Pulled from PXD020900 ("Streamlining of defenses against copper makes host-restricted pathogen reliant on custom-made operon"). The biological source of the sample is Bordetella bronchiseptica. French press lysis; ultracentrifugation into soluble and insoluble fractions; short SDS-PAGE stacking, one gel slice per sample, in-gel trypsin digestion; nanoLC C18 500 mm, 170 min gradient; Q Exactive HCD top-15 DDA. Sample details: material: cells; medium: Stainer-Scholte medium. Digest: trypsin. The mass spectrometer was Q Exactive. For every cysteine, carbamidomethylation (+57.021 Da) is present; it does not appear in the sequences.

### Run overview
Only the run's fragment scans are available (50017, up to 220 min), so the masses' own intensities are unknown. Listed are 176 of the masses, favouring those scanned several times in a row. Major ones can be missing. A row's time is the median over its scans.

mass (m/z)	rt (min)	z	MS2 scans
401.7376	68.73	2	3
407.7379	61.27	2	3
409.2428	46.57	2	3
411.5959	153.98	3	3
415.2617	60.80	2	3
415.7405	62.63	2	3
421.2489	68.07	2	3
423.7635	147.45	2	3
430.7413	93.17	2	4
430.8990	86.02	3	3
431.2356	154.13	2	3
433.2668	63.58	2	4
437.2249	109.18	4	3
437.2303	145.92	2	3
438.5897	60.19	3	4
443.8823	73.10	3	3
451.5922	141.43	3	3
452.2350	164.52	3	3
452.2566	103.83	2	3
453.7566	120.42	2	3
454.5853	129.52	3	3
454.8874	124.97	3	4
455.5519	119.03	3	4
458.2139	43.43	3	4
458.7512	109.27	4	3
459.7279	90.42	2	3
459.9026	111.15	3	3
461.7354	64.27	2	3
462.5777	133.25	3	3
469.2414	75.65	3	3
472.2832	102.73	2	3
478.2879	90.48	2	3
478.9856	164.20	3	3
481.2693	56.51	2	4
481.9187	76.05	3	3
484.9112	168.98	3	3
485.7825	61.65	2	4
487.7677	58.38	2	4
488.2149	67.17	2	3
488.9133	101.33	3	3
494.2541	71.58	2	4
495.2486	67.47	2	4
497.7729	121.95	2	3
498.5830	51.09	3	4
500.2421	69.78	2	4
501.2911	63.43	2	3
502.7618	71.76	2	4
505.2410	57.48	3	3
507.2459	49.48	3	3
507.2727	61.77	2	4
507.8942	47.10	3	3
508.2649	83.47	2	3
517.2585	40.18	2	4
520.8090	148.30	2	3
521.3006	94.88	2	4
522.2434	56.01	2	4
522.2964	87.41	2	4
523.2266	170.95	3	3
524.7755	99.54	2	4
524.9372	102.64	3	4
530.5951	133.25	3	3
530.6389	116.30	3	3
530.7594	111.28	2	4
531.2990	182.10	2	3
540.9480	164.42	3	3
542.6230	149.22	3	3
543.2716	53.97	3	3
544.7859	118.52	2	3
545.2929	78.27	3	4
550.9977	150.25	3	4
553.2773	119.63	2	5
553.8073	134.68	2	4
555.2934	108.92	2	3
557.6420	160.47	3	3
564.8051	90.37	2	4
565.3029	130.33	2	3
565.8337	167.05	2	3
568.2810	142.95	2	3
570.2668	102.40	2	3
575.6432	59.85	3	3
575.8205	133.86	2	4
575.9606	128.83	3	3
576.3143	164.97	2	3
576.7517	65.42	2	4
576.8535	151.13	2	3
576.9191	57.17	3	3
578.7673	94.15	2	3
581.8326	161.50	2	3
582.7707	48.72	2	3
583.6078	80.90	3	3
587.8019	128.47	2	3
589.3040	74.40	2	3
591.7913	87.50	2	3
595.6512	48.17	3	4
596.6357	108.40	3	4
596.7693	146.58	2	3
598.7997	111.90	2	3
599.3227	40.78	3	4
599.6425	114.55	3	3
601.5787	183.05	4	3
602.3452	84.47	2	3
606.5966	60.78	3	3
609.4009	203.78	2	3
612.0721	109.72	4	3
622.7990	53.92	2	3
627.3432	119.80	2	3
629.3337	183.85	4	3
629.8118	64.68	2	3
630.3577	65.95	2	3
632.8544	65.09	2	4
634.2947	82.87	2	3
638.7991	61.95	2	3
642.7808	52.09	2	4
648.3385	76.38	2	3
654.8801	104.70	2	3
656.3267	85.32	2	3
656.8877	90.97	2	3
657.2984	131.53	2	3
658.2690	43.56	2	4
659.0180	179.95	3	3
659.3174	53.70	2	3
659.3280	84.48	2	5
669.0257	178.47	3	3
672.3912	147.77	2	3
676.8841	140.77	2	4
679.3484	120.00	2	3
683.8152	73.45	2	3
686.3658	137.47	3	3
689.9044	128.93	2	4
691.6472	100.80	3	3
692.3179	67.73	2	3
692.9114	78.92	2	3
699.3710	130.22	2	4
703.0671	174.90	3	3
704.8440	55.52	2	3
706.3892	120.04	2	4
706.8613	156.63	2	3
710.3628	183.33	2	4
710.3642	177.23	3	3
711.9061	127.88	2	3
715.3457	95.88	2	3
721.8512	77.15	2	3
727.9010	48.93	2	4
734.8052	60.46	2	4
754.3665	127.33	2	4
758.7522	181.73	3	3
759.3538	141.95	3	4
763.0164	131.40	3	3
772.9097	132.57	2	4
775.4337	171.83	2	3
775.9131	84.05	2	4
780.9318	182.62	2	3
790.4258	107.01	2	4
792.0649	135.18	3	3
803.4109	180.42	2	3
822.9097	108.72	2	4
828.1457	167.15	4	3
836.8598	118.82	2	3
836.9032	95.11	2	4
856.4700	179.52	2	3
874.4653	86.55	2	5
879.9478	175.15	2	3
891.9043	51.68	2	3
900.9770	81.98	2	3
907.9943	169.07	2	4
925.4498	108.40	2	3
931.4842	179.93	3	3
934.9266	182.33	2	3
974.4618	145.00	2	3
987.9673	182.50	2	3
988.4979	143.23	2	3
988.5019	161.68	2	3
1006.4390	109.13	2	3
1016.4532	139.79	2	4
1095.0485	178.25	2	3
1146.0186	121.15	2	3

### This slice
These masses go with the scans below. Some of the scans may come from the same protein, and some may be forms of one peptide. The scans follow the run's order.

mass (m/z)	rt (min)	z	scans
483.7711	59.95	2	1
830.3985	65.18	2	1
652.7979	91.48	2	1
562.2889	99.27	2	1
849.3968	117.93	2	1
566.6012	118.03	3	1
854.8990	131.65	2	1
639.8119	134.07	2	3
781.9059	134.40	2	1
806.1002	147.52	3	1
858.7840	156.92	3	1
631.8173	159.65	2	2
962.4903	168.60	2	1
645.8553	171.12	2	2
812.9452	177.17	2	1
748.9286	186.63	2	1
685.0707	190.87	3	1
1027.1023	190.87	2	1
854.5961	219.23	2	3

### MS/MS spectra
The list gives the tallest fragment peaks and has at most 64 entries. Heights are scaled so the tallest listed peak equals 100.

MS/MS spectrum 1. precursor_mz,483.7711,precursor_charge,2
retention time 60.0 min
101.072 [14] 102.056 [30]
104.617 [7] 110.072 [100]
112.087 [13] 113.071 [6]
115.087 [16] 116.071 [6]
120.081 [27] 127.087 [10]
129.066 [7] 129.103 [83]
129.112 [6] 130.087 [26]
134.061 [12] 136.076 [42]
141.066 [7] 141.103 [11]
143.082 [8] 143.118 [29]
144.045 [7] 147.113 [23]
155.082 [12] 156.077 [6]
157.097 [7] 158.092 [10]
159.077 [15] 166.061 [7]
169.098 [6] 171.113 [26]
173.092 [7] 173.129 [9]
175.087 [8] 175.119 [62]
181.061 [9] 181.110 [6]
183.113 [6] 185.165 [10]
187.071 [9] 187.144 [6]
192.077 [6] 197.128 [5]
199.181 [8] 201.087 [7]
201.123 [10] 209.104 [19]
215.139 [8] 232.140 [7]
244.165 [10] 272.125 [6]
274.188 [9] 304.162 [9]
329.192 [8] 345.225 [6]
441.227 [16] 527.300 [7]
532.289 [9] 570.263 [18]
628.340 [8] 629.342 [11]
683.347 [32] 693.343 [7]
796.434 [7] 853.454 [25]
Ions assigned:
* 175.119 = y1+
* 304.162 = y2+
* 570.263 = y4+
* 683.347 = y5+
* 796.434 = y6+
* 853.454 = y7+
* 171.113 = b2+
* 158.092 = y1-NH3+
* 143.118 = a2+
* 102.056 = imm(E)
* 110.072 = imm(H)
* 112.087 = imm(R-NH3)
* 129.112 = imm(R)
Possible peptides:
#1 IGILEHER (confident, 99%)
From: 7,8-dihydroneopterin aldolase (folB, A0ABR4RM87)

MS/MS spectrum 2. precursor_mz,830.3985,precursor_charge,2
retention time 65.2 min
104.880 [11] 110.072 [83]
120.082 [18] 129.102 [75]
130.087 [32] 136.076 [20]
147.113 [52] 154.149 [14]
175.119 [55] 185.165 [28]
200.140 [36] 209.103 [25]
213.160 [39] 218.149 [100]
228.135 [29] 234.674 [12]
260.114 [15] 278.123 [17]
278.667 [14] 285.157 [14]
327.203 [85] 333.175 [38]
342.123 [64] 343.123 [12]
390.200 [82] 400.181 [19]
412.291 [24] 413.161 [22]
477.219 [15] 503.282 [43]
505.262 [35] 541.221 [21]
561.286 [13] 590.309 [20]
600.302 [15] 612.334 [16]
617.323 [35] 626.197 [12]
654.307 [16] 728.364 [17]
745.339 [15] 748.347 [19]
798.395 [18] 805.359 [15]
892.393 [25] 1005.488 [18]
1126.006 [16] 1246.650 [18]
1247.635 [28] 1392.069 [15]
Ions assigned: -
Possible peptides: unknown
Seems to contain ions of: M(+15.99)GHAGALISGGADTADAK, charge 2, m/z 829.89; its peaks: y1+ 147.113, y2+ 218.149, y3+ 333.175, b3+ 342.123, b4+ 413.161, y5+ 505.262, b6+ 541.221, b7+ 654.307, y8+ 748.347, y11+ 1005.488

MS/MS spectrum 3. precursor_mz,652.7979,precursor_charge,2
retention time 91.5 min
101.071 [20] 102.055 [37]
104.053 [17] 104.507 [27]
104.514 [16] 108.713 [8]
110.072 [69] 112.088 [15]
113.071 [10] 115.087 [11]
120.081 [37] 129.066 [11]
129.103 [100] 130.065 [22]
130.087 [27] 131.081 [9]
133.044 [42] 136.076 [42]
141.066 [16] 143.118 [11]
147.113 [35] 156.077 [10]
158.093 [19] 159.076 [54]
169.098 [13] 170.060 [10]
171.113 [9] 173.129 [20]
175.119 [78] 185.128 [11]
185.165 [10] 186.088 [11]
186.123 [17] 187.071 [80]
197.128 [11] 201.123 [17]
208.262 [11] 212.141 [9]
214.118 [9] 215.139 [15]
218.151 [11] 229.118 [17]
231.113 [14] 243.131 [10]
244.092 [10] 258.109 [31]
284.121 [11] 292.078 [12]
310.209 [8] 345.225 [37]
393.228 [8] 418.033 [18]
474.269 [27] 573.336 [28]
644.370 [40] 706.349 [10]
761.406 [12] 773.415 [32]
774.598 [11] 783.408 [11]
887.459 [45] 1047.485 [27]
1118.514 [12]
Ions assigned:
* 175.119 = y1+
* 345.225 = y3+
* 474.269 = y4+
* 573.336 = y5+
* 644.370 = y6+
* 773.415 = y7+
* 887.459 = y8+
* 1047.485 = y9+
* 1118.514 = y10+
* 187.071 = b2+
* 258.109 = b3+
* 158.093 = y1-NH3+
* 159.076 = a2+
* 102.055 = imm(E)
* 112.088 = imm(R-NH3)
* 133.044 = imm(C(cam))
Possible peptides:
#1 DAACNEAVEGLR (confident, 99%)
From: KR domain protein (L490_1289, A0ABR4R963)

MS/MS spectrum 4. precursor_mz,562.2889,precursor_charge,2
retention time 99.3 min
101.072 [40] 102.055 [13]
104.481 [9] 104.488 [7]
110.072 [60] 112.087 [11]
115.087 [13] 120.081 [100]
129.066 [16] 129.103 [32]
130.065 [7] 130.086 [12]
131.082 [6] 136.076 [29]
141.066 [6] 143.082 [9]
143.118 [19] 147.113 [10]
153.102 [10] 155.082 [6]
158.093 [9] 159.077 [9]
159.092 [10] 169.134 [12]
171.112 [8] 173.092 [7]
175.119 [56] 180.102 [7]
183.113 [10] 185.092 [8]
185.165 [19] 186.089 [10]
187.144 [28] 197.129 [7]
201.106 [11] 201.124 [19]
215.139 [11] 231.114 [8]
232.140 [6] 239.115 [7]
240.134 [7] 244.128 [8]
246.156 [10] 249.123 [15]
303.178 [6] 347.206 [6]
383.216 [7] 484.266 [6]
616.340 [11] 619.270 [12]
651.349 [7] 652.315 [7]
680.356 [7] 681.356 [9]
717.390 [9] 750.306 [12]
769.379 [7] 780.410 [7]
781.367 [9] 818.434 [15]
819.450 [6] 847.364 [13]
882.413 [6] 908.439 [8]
Ions assigned:
* 175.119 = y1+
* 616.340 = y5+
* 717.390 = y6+
* 818.434 = y7+
* 159.077 = b2+
* 158.093 = y1-NH3+
* 141.066 = b2-H2O+
* 131.082 = a2+
* 101.072 = imm(Q)
* 102.055 = imm(E)
* 112.087 = imm(R-NH3)
* 120.081 = imm(F)
Possible peptides:
#1 TGFTTALQER (confident, 99%)
From: KR domain protein (L490_1289, A0ABR4R963)

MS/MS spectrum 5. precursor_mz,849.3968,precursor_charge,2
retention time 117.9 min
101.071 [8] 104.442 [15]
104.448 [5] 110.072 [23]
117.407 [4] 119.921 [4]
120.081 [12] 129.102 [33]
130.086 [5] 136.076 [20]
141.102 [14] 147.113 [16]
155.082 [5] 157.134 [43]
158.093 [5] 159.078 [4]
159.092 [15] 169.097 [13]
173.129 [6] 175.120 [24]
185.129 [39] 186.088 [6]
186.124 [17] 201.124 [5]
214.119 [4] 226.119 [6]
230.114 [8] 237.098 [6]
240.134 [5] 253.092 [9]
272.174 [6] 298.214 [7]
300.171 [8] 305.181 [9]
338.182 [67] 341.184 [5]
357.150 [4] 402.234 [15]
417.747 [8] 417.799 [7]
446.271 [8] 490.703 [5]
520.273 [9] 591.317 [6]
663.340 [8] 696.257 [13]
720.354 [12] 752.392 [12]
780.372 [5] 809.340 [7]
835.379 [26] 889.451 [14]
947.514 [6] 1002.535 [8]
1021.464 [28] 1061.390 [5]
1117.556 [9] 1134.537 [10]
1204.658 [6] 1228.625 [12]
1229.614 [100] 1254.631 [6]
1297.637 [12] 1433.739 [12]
Ions assigned:
* 175.120 = y1+
* 338.182 = y2+
* 752.392 = y6+
* 889.451 = y7+
* 1002.535 = y8+
* 1117.556 = y9+
* 1254.631 = y10+
* 214.119 = b2+
* 696.257 = b6+
* 809.340 = b7+
* 158.093 = y1-NH3+
* 186.124 = a2+
* 110.072 = imm(H)
* 136.076 = imm(Y)
Possible peptides:
#1 NVDDHDIHSVLDYR (confident, 99%)
From: 7,8-dihydroneopterin aldolase (folB, A0ABR4RM87)

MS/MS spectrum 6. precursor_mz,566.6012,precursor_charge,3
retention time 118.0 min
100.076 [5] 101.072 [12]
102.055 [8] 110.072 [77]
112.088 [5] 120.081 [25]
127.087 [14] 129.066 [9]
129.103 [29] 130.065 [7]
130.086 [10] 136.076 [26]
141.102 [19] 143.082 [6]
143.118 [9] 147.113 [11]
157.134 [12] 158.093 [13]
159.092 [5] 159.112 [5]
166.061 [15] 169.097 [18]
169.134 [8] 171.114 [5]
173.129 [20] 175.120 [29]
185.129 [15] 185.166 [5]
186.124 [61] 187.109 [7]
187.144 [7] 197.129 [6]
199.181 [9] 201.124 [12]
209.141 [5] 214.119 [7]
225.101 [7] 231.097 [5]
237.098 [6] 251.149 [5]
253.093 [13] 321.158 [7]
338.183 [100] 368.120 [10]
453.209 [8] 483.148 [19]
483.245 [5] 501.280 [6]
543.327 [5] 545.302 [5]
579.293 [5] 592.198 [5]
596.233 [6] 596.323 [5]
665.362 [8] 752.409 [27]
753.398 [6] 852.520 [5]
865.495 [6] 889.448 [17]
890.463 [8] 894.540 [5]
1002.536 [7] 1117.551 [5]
Same neutral mass as scan 5, in a different charge state and at about the same time. Shared peaks include scan 5's b2+, y1+, y2+, y7+, y8+ and y9+.
Ions assigned:
* 175.120 = y1+
* 338.183 = y2+
* 453.209 = y3+
* 665.362 = y5+
* 889.448 = y7+
* 1002.536 = y8+
* 1117.551 = y9+
* 214.119 = b2+
* 158.093 = y1-NH3+
* 321.158 = y2-NH3+
* 186.124 = a2+
* 159.112 = internal SV-CO
* 169.097 = internal SV-H2O
* 187.109 = internal SV
* 251.149 = internal IH
* 253.093 = internal DH
* 368.120 = internal DDH
* 483.148 = internal DDHD
* 110.072 = imm(H)
* 112.088 = imm(R-NH3)
* 136.076 = imm(Y)
Possible peptides:
#1 NVDDHDIHSVLDYR (confident, 99%)
From: 7,8-dihydroneopterin aldolase (folB, A0ABR4RM87)

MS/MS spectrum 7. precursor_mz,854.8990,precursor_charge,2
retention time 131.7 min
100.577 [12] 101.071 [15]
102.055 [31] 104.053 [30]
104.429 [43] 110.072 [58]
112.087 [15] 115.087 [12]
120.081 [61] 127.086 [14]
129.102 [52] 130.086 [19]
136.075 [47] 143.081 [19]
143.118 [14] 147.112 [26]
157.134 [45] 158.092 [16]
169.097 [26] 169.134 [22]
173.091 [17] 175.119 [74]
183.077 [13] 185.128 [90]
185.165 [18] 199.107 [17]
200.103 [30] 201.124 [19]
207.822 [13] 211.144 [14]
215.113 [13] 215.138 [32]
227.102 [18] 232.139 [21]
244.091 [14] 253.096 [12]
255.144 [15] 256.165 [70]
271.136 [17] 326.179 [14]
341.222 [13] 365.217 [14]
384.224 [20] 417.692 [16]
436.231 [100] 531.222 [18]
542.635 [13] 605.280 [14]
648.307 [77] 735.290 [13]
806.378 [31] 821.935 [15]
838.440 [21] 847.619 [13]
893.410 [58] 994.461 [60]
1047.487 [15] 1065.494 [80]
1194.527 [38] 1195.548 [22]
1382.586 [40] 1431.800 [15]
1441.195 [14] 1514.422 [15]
Ions assigned:
* 175.119 = y1+
* 232.139 = y2+
* 436.231 = y4+
* 648.307 = y6+
* 806.378 = y8+
* 893.410 = y9+
* 994.461 = y10+
* 1065.494 = y11+
* 1194.527 = y12+
* 1382.586 = y14+
* 185.128 = b2+
* 256.165 = b3+
* 384.224 = b5+
* 158.092 = y1-NH3+
* 215.113 = y2-NH3+
* 1047.487 = y11-H2O+
* 157.134 = a2+
* 115.087 = internal AA-CO
* 143.081 = internal AA
* 169.097 = internal AP
* 173.091 = internal AT
* 200.103 = internal AAG
* 102.055 = imm(E)
* 104.053 = imm(M)
* 112.087 = imm(R-NH3)
* 120.081 = imm(F)
Possible peptides:
#1 LAAAGMEATSSAPDGFGR (confident, 99%)
From: Tripartite tricarboxylate transporter family receptor (L490_1326, A0ABR4R8C6)

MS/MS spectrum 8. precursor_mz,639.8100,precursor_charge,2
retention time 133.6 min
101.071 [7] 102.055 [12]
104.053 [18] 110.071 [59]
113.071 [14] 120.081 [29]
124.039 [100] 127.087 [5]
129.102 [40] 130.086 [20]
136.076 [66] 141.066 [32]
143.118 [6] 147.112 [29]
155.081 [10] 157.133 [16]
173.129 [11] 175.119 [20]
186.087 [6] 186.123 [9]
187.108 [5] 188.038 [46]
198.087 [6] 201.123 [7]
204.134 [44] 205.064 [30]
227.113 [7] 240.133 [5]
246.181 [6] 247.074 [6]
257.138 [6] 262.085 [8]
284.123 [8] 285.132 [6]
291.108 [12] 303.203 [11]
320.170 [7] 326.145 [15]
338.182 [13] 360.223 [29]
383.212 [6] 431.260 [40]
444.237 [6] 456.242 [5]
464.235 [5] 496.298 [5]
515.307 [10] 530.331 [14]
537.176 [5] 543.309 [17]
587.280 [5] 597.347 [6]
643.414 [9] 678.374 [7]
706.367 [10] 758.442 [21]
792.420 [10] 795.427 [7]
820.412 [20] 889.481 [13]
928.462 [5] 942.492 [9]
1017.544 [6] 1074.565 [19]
Ions assigned:
* 147.112 = y1+
* 204.134 = y2+
* 303.203 = y3+
* 360.223 = y4+
* 431.260 = y5+
* 530.331 = y6+
* 643.414 = y7+
* 758.442 = y8+
* 889.481 = y9+
* 1017.544 = y11+
* 1074.565 = y12+
* 205.064 = b2+
* 262.085 = b3+
* 129.102 = y1-H2O+
* 130.086 = y1-NH3+
* 186.123 = y2-H2O+
* 187.108 = y2-NH3+
* 141.066 = b2-CH4SO+
* 198.087 = b3-CH4SO+
* 326.145 = b5-CH4SO+
* 186.087 = internal GGA
* 104.053 = imm(M)
Possible peptides:
#1 GM(+15.99)GGAMDLVAGVGK (confident, 99%)
From: 3-oxoacid CoA-transferase, B subunit (L490_3490, A0ABR4RIV7)

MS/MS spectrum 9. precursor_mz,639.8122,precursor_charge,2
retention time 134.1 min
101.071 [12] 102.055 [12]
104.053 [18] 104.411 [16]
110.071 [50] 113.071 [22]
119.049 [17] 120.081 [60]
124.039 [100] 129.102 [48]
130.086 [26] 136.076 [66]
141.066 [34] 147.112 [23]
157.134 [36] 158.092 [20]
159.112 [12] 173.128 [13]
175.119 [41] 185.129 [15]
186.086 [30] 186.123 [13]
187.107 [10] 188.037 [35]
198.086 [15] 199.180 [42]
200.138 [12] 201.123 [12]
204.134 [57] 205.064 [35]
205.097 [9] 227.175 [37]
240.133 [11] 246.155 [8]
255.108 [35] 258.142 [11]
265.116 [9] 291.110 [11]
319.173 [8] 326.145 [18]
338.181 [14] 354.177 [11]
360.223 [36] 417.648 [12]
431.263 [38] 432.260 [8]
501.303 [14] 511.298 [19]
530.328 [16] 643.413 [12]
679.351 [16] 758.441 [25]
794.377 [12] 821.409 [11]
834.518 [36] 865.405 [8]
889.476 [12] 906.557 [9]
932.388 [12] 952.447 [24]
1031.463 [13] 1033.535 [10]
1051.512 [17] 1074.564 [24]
The same precursor as scan 8. Shared peaks include that scan's y2+, y4+, y5+, y6+, y7+, y8+, y9+ and y12+.
Ions assigned:
* 147.112 = y1+
* 204.134 = y2+
* 360.223 = y4+
* 431.263 = y5+
* 530.328 = y6+
* 643.413 = y7+
* 758.441 = y8+
* 889.476 = y9+
* 1074.564 = y12+
* 205.064 = b2+
* 129.102 = y1-H2O+
* 130.086 = y1-NH3+
* 186.123 = y2-H2O+
* 187.107 = y2-NH3+
* 141.066 = b2-CH4SO+
* 198.086 = b3-CH4SO+
* 255.108 = b4-CH4SO+
* 326.145 = b5-CH4SO+
* 186.086 = internal GGA
* 104.053 = imm(M)
Possible peptides:
#1 GM(+15.99)GGAMDLVAGVGK (confident, 99%)
From: 3-oxoacid CoA-transferase, B subunit (L490_3490, A0ABR4RIV7)

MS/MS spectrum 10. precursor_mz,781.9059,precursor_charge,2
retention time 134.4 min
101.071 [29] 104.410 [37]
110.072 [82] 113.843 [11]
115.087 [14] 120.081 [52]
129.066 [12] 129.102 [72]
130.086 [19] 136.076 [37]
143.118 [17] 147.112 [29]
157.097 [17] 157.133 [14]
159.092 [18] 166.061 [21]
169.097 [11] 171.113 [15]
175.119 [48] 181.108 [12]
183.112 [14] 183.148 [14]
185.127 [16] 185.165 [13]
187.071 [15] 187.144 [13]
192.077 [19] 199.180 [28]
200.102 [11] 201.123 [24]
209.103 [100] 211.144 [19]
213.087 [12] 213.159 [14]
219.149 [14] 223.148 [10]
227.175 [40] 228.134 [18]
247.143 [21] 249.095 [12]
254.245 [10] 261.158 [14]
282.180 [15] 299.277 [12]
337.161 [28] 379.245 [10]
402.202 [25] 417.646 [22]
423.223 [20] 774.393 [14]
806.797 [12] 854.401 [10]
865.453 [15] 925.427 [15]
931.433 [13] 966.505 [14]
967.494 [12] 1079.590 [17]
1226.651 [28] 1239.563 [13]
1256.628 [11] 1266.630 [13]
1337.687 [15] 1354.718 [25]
Ions assigned:
* 175.119 = y1+
* 865.453 = y8+
* 966.505 = y9+
* 1079.590 = y10+
* 1226.651 = y11+
* 1354.718 = y12+
* 209.103 = b2+
* 337.161 = b3+
* 1337.687 = y12-NH3+
* 181.108 = a2+
* 101.071 = imm(Q)
* 110.072 = imm(H)
* 120.081 = imm(F)
Possible peptides:
#1 AHQFLTSTFGLQGR (probable, 90%)
From: KR domain protein (L490_1289, A0ABR4R963)

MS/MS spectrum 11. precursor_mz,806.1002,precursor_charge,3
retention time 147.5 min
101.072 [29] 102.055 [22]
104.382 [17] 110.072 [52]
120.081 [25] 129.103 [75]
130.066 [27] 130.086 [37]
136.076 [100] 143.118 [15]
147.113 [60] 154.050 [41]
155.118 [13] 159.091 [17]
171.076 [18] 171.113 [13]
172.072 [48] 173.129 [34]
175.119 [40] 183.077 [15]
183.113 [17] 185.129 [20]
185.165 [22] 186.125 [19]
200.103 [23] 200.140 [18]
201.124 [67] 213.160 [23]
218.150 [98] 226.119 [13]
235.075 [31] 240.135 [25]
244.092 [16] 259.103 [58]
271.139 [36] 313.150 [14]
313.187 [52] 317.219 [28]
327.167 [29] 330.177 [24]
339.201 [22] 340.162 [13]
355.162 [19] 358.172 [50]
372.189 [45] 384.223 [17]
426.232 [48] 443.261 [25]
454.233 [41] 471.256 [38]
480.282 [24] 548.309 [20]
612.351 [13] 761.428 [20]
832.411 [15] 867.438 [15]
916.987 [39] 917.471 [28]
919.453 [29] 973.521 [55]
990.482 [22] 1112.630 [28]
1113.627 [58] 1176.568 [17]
Ions assigned:
* 147.113 = y1+
* 218.150 = y2+
* 317.219 = y3+
* 480.282 = y4+
* 867.438 = y17++
* 916.987 = y18++
* 973.521 = y19++
* 201.124 = b2+
* 372.189 = b4+
* 471.256 = b5+
* 129.103 = y1-H2O+
* 130.086 = y1-NH3+
* 200.140 = y2-H2O+
* 183.113 = b2-H2O+
* 240.135 = b3-H2O+
* 355.162 = b4-NH3+
* 454.233 = b5-NH3+
* 173.129 = a2+
* 443.261 = a5+
* 226.119 = internal PGA
* 259.103 = internal SGN
* 271.139 = internal GNV
* 340.162 = internal PGAGG
* 358.172 = internal SGNV
* 384.223 = internal GNVI
* 102.055 = imm(E)
* 136.076 = imm(Y)
Possible peptides:
#1 LSGNVIVENRPGAGGLTATEYVAK (probable, 90%)
From: Tripartite tricarboxylate transporter family receptor (L490_1326, A0ABR4R8C6)

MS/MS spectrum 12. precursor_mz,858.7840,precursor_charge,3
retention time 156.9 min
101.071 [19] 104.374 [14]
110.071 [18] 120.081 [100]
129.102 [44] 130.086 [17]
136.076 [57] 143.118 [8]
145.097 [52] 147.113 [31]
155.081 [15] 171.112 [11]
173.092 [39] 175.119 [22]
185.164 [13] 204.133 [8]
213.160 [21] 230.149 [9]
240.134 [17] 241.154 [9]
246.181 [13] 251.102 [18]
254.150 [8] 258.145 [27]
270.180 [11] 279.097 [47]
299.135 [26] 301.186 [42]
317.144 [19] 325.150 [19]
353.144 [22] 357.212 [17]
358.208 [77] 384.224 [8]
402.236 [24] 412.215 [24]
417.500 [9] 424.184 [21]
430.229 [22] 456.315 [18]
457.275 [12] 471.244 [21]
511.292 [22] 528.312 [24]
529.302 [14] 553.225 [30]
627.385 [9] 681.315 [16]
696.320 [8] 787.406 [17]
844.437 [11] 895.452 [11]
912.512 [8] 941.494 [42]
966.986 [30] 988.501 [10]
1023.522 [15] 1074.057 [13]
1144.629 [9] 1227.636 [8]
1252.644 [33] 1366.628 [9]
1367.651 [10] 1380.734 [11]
Ions assigned: -
Possible peptides: unknown

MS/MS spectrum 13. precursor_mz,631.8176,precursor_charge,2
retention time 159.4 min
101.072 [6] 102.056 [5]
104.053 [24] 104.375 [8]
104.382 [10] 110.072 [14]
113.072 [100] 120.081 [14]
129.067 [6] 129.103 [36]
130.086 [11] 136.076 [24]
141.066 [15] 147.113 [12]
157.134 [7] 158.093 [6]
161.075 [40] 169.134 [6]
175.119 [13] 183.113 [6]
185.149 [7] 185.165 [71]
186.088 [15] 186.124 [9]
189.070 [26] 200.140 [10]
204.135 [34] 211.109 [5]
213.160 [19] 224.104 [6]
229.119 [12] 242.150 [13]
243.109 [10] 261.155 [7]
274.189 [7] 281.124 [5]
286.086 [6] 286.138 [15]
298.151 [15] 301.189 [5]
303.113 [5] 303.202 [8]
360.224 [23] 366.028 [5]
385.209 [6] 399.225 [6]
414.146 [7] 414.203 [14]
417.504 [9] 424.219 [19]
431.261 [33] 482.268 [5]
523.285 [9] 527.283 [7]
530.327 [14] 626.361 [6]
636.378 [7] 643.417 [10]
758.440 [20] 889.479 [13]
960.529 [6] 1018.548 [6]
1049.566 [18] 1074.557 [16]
Against scan 8, the neutral mass is about 15.98 Da lighter. Recurring here: scan 8's y3+, y4+, y5+, y6+, y7+, y8+, y9+ and y12+.
Ions assigned:
* 147.113 = y1+
* 204.135 = y2+
* 303.202 = y3+
* 360.224 = y4+
* 431.261 = y5+
* 530.327 = y6+
* 643.417 = y7+
* 758.440 = y8+
* 889.479 = y9+
* 960.529 = y10+
* 1074.557 = y12+
* 189.070 = b2+
* 303.113 = b4+
* 129.103 = y1-H2O+
* 130.086 = y1-NH3+
* 186.124 = y2-H2O+
* 161.075 = a2+
* 186.088 = internal GGA
* 399.225 = internal DLVA
* 104.053 = imm(M)
Possible peptides:
#1 GMGGAMDLVAGVGK (confident, 99%)
From: 3-oxoacid CoA-transferase, B subunit (L490_3490, A0ABR4RIV7)
Likely interfering peptide: VIGDLQLVYNK, charge 2, m/z 631.36; its peaks: b2+ 213.160, y2+ 261.155, b4+ 385.209, y3+ 424.219, y4+ 523.285, y9+ 1049.566

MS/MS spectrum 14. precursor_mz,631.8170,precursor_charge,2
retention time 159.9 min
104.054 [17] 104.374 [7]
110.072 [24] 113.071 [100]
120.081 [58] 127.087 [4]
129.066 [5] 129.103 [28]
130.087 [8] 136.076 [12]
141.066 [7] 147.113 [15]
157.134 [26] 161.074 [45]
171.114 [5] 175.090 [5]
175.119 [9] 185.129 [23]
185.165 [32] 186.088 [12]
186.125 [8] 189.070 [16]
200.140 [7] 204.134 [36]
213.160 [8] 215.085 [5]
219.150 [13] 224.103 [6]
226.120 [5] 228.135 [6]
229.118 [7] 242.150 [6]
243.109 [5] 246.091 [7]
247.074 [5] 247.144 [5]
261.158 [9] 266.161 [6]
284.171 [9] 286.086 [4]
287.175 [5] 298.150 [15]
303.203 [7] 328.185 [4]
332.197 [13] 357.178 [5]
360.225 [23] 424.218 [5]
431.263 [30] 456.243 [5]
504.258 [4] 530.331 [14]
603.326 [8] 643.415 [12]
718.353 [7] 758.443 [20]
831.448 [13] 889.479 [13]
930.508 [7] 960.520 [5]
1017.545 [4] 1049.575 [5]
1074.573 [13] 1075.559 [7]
The same precursor as scan 13. Recurring here: scan 13's y4+, y5+, y6+, y7+, y8+, y9+, y10+ and y12+.
Ions assigned:
* 147.113 = y1+
* 204.134 = y2+
* 303.203 = y3+
* 360.225 = y4+
* 431.263 = y5+
* 530.331 = y6+
* 643.415 = y7+
* 758.443 = y8+
* 889.479 = y9+
* 960.520 = y10+
* 1017.545 = y11+
* 1074.573 = y12+
* 189.070 = b2+
* 246.091 = b3+
* 129.103 = y1-H2O+
* 130.087 = y1-NH3+
* 186.125 = y2-H2O+
* 161.074 = a2+
* 186.088 = internal GGA
* 228.135 = internal VAG
* 328.185 = internal DLV
* 104.054 = imm(M)
Possible peptides:
#1 GMGGAMDLVAGVGK (confident, 99%)
From: 3-oxoacid CoA-transferase, B subunit (L490_3490, A0ABR4RIV7)

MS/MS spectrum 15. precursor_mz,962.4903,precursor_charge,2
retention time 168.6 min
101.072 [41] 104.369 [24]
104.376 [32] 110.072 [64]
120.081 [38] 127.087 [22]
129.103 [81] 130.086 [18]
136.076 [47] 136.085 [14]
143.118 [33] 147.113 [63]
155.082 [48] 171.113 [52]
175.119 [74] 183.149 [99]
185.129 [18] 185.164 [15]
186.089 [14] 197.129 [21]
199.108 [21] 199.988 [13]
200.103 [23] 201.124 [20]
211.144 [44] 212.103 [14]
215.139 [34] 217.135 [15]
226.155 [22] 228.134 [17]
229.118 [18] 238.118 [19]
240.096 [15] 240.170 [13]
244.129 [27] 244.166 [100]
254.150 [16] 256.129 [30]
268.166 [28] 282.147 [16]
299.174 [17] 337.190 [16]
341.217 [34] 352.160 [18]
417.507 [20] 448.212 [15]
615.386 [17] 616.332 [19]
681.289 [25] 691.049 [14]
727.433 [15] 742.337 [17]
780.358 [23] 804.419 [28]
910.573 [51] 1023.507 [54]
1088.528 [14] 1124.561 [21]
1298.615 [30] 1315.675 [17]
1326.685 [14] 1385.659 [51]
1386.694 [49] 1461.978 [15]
Ions assigned:
* 147.113 = y1+
* 244.166 = y2+
* 616.332 = y6+
* 1023.507 = y9+
* 1124.561 = y10+
* 1298.615 = y12+
* 1385.659 = y13+
* 171.113 = b2+
* 129.103 = y1-H2O+
* 130.086 = y1-NH3+
* 226.155 = y2-H2O+
* 254.150 = b3-H2O+
* 143.118 = a2+
* 238.118 = internal TGP-H2O
* 256.129 = internal TGP
* 268.166 = internal GPI
* 681.289 = internal PFYSAD
* 120.081 = imm(F)
* 136.076 = imm(Y)
Possible peptides:
#1 VATGPISSSTPFYSADVPK (probable, 90%)
From: ABC transporter, substrate-binding protein, family 5 (L490_4557, A0ABR4RK74)

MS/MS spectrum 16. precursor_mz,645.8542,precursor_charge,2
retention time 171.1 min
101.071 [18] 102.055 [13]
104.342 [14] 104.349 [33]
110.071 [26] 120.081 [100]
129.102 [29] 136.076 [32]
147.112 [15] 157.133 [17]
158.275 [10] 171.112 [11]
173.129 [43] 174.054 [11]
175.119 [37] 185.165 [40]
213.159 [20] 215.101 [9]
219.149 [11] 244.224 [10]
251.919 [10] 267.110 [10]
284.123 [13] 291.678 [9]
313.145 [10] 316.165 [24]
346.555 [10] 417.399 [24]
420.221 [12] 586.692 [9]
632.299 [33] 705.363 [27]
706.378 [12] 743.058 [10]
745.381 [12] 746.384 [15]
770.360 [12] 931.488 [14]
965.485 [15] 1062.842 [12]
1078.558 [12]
Ions assigned:
* 175.119 = y1+
* 420.221 = y4+
* 632.299 = y6+
* 745.381 = y7+
* 931.488 = y9+
* 1078.558 = y10+
* 213.159 = b2+
* 316.165 = y3-NH3+
* 185.165 = a2+
* 120.081 = imm(F)
Possible peptides:
#1 IVFSVIPDSASR (confident, 99%)
From: ABC transporter, substrate-binding protein, family 5 (L490_4557, A0ABR4RK74)

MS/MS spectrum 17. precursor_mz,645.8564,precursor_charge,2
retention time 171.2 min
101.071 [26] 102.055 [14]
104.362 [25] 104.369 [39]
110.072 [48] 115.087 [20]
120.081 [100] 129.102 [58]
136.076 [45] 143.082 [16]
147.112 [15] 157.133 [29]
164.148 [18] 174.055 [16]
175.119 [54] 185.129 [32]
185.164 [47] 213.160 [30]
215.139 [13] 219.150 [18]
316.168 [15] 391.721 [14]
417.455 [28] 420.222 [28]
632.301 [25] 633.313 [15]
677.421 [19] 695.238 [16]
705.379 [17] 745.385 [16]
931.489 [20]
The same precursor as scan 16 and at about the same time. Recurring here: scan 16's b2+, y1+, y4+, y6+, y7+ and y9+.
Ions assigned:
* 175.119 = y1+
* 420.222 = y4+
* 632.301 = y6+
* 745.385 = y7+
* 931.489 = y9+
* 213.160 = b2+
* 185.164 = a2+
* 120.081 = imm(F)
Possible peptides:
#1 IVFSVIPDSASR (confident, 99%)
From: ABC transporter, substrate-binding protein, family 5 (L490_4557, A0ABR4RK74)

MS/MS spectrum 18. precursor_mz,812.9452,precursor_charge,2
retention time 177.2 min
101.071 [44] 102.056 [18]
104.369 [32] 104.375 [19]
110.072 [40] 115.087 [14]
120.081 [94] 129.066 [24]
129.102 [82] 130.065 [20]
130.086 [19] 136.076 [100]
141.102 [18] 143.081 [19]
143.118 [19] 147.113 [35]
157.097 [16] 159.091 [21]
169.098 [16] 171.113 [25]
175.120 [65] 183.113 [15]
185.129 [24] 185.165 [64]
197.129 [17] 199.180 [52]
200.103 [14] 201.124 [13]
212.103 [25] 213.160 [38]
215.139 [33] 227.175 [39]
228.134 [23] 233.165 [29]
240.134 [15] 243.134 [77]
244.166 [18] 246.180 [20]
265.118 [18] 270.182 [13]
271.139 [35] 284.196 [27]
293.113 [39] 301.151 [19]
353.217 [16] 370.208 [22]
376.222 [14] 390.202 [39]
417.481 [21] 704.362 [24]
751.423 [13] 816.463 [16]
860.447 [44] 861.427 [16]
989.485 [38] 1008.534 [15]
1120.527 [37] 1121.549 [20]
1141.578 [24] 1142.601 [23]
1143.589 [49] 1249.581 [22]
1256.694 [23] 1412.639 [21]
Ions assigned: -
Possible peptides: no reliable match
Seems to contain ions of: VLYEMEGVSEELAR, charge 2, m/z 812.89; its peaks: y1+ 175.120, b2+ 213.160, b3+ 376.222, y6+ 704.362, y8+ 860.447, y9+ 989.485, y10+ 1120.527, y12+ 1412.639

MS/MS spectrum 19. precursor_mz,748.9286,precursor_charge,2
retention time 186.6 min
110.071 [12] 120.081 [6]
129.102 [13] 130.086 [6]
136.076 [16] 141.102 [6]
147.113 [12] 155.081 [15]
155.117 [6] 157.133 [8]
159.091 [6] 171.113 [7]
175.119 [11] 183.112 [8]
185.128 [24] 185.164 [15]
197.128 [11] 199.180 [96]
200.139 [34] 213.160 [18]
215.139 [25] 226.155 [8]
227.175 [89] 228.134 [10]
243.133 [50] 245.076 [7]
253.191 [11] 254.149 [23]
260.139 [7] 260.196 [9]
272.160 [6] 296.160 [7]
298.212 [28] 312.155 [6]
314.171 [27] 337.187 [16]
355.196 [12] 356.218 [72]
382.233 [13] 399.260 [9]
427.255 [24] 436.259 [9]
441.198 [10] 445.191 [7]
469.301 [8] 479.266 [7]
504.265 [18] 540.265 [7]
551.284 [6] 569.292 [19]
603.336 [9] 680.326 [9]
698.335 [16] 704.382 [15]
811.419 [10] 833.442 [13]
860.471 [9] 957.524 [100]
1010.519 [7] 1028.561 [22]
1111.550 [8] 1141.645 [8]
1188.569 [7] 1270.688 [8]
Ions assigned:
* 147.113 = y1+
* 260.196 = y2+
* 504.265 = y4+
* 603.336 = y5+
* 704.382 = y6+
* 860.471 = y8+
* 957.524 = y9+
* 479.266 = y9++
* 1028.561 = y10+
* 1141.645 = y11+
* 1270.688 = y12+
* 227.175 = b2+
* 356.218 = b3+
* 469.301 = b4+
* 129.102 = y1-H2O+
* 130.086 = y1-NH3+
* 199.180 = a2+
* 155.081 = internal PG
* 157.133 = internal LA-CO
* 185.128 = internal LA
* 215.139 = internal LE-CO
* 243.133 = internal LE
* 245.076 = internal DE
* 254.149 = internal PGV
* 296.160 = internal ELA-H2O
* 314.171 = internal ELA
* 355.196 = internal PGVT
* 427.255 = internal LELA
* 445.191 = internal TVDE
* 569.292 = internal PGVTVD
Possible peptides:
#1 LLELAPGVTVDEIK (confident, 99%)
From: 3-oxoacid CoA-transferase, B subunit (L490_3490, A0ABR4RIV7)

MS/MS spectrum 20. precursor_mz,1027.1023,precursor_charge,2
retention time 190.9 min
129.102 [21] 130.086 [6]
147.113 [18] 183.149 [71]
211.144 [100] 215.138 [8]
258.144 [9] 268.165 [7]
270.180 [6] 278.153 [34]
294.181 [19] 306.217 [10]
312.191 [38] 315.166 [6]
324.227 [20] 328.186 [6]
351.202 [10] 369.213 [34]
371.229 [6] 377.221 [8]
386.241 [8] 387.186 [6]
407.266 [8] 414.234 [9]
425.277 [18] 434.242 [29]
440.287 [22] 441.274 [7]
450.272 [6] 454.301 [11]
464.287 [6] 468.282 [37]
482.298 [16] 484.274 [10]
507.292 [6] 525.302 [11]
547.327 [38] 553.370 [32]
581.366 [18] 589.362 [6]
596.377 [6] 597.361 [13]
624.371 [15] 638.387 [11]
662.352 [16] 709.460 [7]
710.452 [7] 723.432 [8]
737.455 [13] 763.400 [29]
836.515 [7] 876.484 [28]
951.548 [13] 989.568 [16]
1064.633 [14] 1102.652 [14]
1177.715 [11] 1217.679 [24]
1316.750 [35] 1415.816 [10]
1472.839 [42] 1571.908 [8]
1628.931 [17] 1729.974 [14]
Ions assigned:
* 147.113 = y1+
* 278.153 = y2+
* 377.221 = y3+
* 434.242 = y4+
* 547.327 = y5+
* 662.352 = y6+
* 763.400 = y7+
* 876.484 = y8+
* 989.568 = y9+
* 1102.652 = y10+
* 1217.679 = y11+
* 1316.750 = y12+
* 1415.816 = y13+
* 1472.839 = y14+
* 1571.908 = y15+
* 1628.931 = y16+
* 1729.974 = y17+
* 211.144 = b2+
* 324.227 = b3+
* 425.277 = b4+
* 482.298 = b5+
* 581.366 = b6+
* 638.387 = b7+
* 737.455 = b8+
* 836.515 = b9+
* 951.548 = b10+
* 1064.633 = b11+
* 1177.715 = b12+
* 129.102 = y1-H2O+
* 130.086 = y1-NH3+
* 306.217 = b3-H2O+
* 407.266 = b4-H2O+
* 464.287 = b5-H2O+
* 183.149 = a2+
* 454.301 = a5+
* 553.370 = a6+
* 709.460 = a8+
* 215.138 = internal LT
* 258.144 = internal TGV
* 270.180 = internal LGV
* 294.181 = internal PLT-H2O
* 312.191 = internal PLT
* 315.166 = internal TGVG
* 328.186 = internal VDL
* 369.213 = internal PLTG
* 371.229 = internal LTGV
* 387.186 = internal TDLG
* 441.274 = internal VDLI
* 468.282 = internal PLTGV
* 525.302 = internal PLTGVG
Possible peptides:
#1 LPLTGVGVVDLIITDLGVMK (confident, 99%)
From: 3-oxoacid CoA-transferase, B subunit (L490_3490, A0ABR4RIV7)

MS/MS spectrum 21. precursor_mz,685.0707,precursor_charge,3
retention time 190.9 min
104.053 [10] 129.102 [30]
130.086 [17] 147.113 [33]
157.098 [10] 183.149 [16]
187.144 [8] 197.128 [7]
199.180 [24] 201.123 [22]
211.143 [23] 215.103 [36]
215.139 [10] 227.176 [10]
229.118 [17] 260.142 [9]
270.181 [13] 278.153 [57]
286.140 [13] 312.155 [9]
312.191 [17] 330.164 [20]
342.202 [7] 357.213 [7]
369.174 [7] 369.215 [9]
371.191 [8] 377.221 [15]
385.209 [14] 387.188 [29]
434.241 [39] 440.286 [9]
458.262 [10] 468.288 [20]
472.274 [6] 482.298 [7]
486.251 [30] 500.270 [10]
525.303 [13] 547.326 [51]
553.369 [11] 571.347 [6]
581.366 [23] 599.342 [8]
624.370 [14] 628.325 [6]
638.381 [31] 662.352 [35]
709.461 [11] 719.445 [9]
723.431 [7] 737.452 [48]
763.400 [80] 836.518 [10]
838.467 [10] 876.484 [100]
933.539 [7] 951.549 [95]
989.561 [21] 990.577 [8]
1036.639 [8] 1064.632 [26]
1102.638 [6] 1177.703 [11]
The same neutral mass as scan 20, at another charge and at about the same time. Shared peaks include scan 20's y2+, y3+, y4+, y5+, y6+, y7+, y8+ and y9+.
Ions assigned:
* 147.113 = y1+
* 278.153 = y2+
* 377.221 = y3+
* 434.241 = y4+
* 547.326 = y5+
* 662.352 = y6+
* 763.400 = y7+
* 876.484 = y8+
* 989.561 = y9+
* 211.143 = b2+
* 482.298 = b5+
* 581.366 = b6+
* 638.381 = b7+
* 737.452 = b8+
* 836.518 = b9+
* 951.549 = b10+
* 1064.632 = b11+
* 129.102 = y1-H2O+
* 130.086 = y1-NH3+
* 260.142 = y2-H2O+
* 719.445 = b8-H2O+
* 933.539 = b10-H2O+
* 183.149 = a2+
* 553.369 = a6+
* 709.461 = a8+
* 1036.639 = a11+
* 157.098 = internal GV
* 187.144 = internal LT-CO
* 197.128 = internal LT-H2O
* 199.180 = internal LI-CO
* 201.123 = internal DL-CO
* 215.103 = internal VD
* 215.139 = internal LT
* 227.176 = internal LI
* 229.118 = internal DL
* 270.181 = internal LGV
* 286.140 = internal DLG
* 312.155 = internal ITD-H2O
* 312.191 = internal PLT
* 330.164 = internal ITD
* 342.202 = internal DLI
* 369.215 = internal PLTG
* 371.191 = internal GVVD
* 385.209 = internal DLGV
* 387.188 = internal TDLG
* 525.303 = internal PLTGVG
* 104.053 = imm(M)
Possible peptides:
#1 LPLTGVGVVDLIITDLGVMK (confident, 99%)
From: 3-oxoacid CoA-transferase, B subunit (L490_3490, A0ABR4RIV7)

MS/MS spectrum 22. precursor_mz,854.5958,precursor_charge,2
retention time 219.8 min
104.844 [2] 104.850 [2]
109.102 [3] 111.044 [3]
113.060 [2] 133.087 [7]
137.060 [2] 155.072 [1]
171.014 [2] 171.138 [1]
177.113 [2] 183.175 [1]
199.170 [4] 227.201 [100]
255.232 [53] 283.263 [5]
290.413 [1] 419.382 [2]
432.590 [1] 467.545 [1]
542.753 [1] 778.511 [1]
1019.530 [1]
Ions assigned: -
Possible peptides: no confident match

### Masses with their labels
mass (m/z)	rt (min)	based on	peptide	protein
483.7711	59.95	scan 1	IGILEHER	folB
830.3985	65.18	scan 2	unknown	-
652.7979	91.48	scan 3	DAACNEAVEGLR	KR domain protein (A0ABR4R963)
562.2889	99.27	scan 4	TGFTTALQER	KR domain protein (A0ABR4R963)
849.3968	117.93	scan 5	NVDDHDIHSVLDYR	folB
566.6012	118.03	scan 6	NVDDHDIHSVLDYR	folB
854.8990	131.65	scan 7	LAAAGMEATSSAPDGFGR	Tripartite tricarboxylate transporter family receptor (A0ABR4R8C6)
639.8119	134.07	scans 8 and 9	GM(+15.99)GGAMDLVAGVGK	3-oxoacid CoA-transferase, B subunit (A0ABR4RIV7)
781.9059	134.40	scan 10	AHQFLTSTFGLQGR	KR domain protein (A0ABR4R963)
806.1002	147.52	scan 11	LSGNVIVENRPGAGGLTATEYVAK	Tripartite tricarboxylate transporter family receptor (A0ABR4R8C6)
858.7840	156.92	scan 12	unknown	-
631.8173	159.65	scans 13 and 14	GMGGAMDLVAGVGK	3-oxoacid CoA-transferase, B subunit (A0ABR4RIV7)
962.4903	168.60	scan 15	VATGPISSSTPFYSADVPK	ABC transporter, substrate-binding protein, family 5 (A0ABR4RK74)
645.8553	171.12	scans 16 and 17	IVFSVIPDSASR	ABC transporter, substrate-binding protein, family 5 (A0ABR4RK74)
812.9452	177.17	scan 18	unknown	-
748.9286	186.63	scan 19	LLELAPGVTVDEIK	3-oxoacid CoA-transferase, B subunit (A0ABR4RIV7)
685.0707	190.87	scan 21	LPLTGVGVVDLIITDLGVMK	3-oxoacid CoA-transferase, B subunit (A0ABR4RIV7)
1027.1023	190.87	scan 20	LPLTGVGVVDLIITDLGVMK	3-oxoacid CoA-transferase, B subunit (A0ABR4RIV7)
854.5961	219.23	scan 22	unknown	-

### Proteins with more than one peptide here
- Scans 1, 5 and 6: 2 peptides of 7,8-dihydroneopterin aldolase (folB, A0ABR4RM87). These scans cover residues 17-24 and 43-56 of its 119 residues.
- Scans 3, 4 and 10: 3 peptides of KR domain protein (L490_1289, A0ABR4R963). These scans cover residues 2-15, 48-59 and 198-207 of its 259 residues.
- Scans 7 and 11: 2 peptides of Tripartite tricarboxylate transporter family receptor (L490_1326, A0ABR4R8C6). These scans cover residues 68-91 and 293-310 of its 331 residues.
- Scans 8, 9, 13, 14, 19, 20 and 21: 3 peptides of 3-oxoacid CoA-transferase, B subunit (L490_3490, A0ABR4RIV7). These scans cover residues 125-138, 164-183 and 191-204 of its 217 residues.
- Scans 15, 16 and 17: 2 peptides of ABC transporter, substrate-binding protein, family 5 (L490_4557, A0ABR4RK74). These scans cover residues 236-247 and 332-350 of its 535 residues.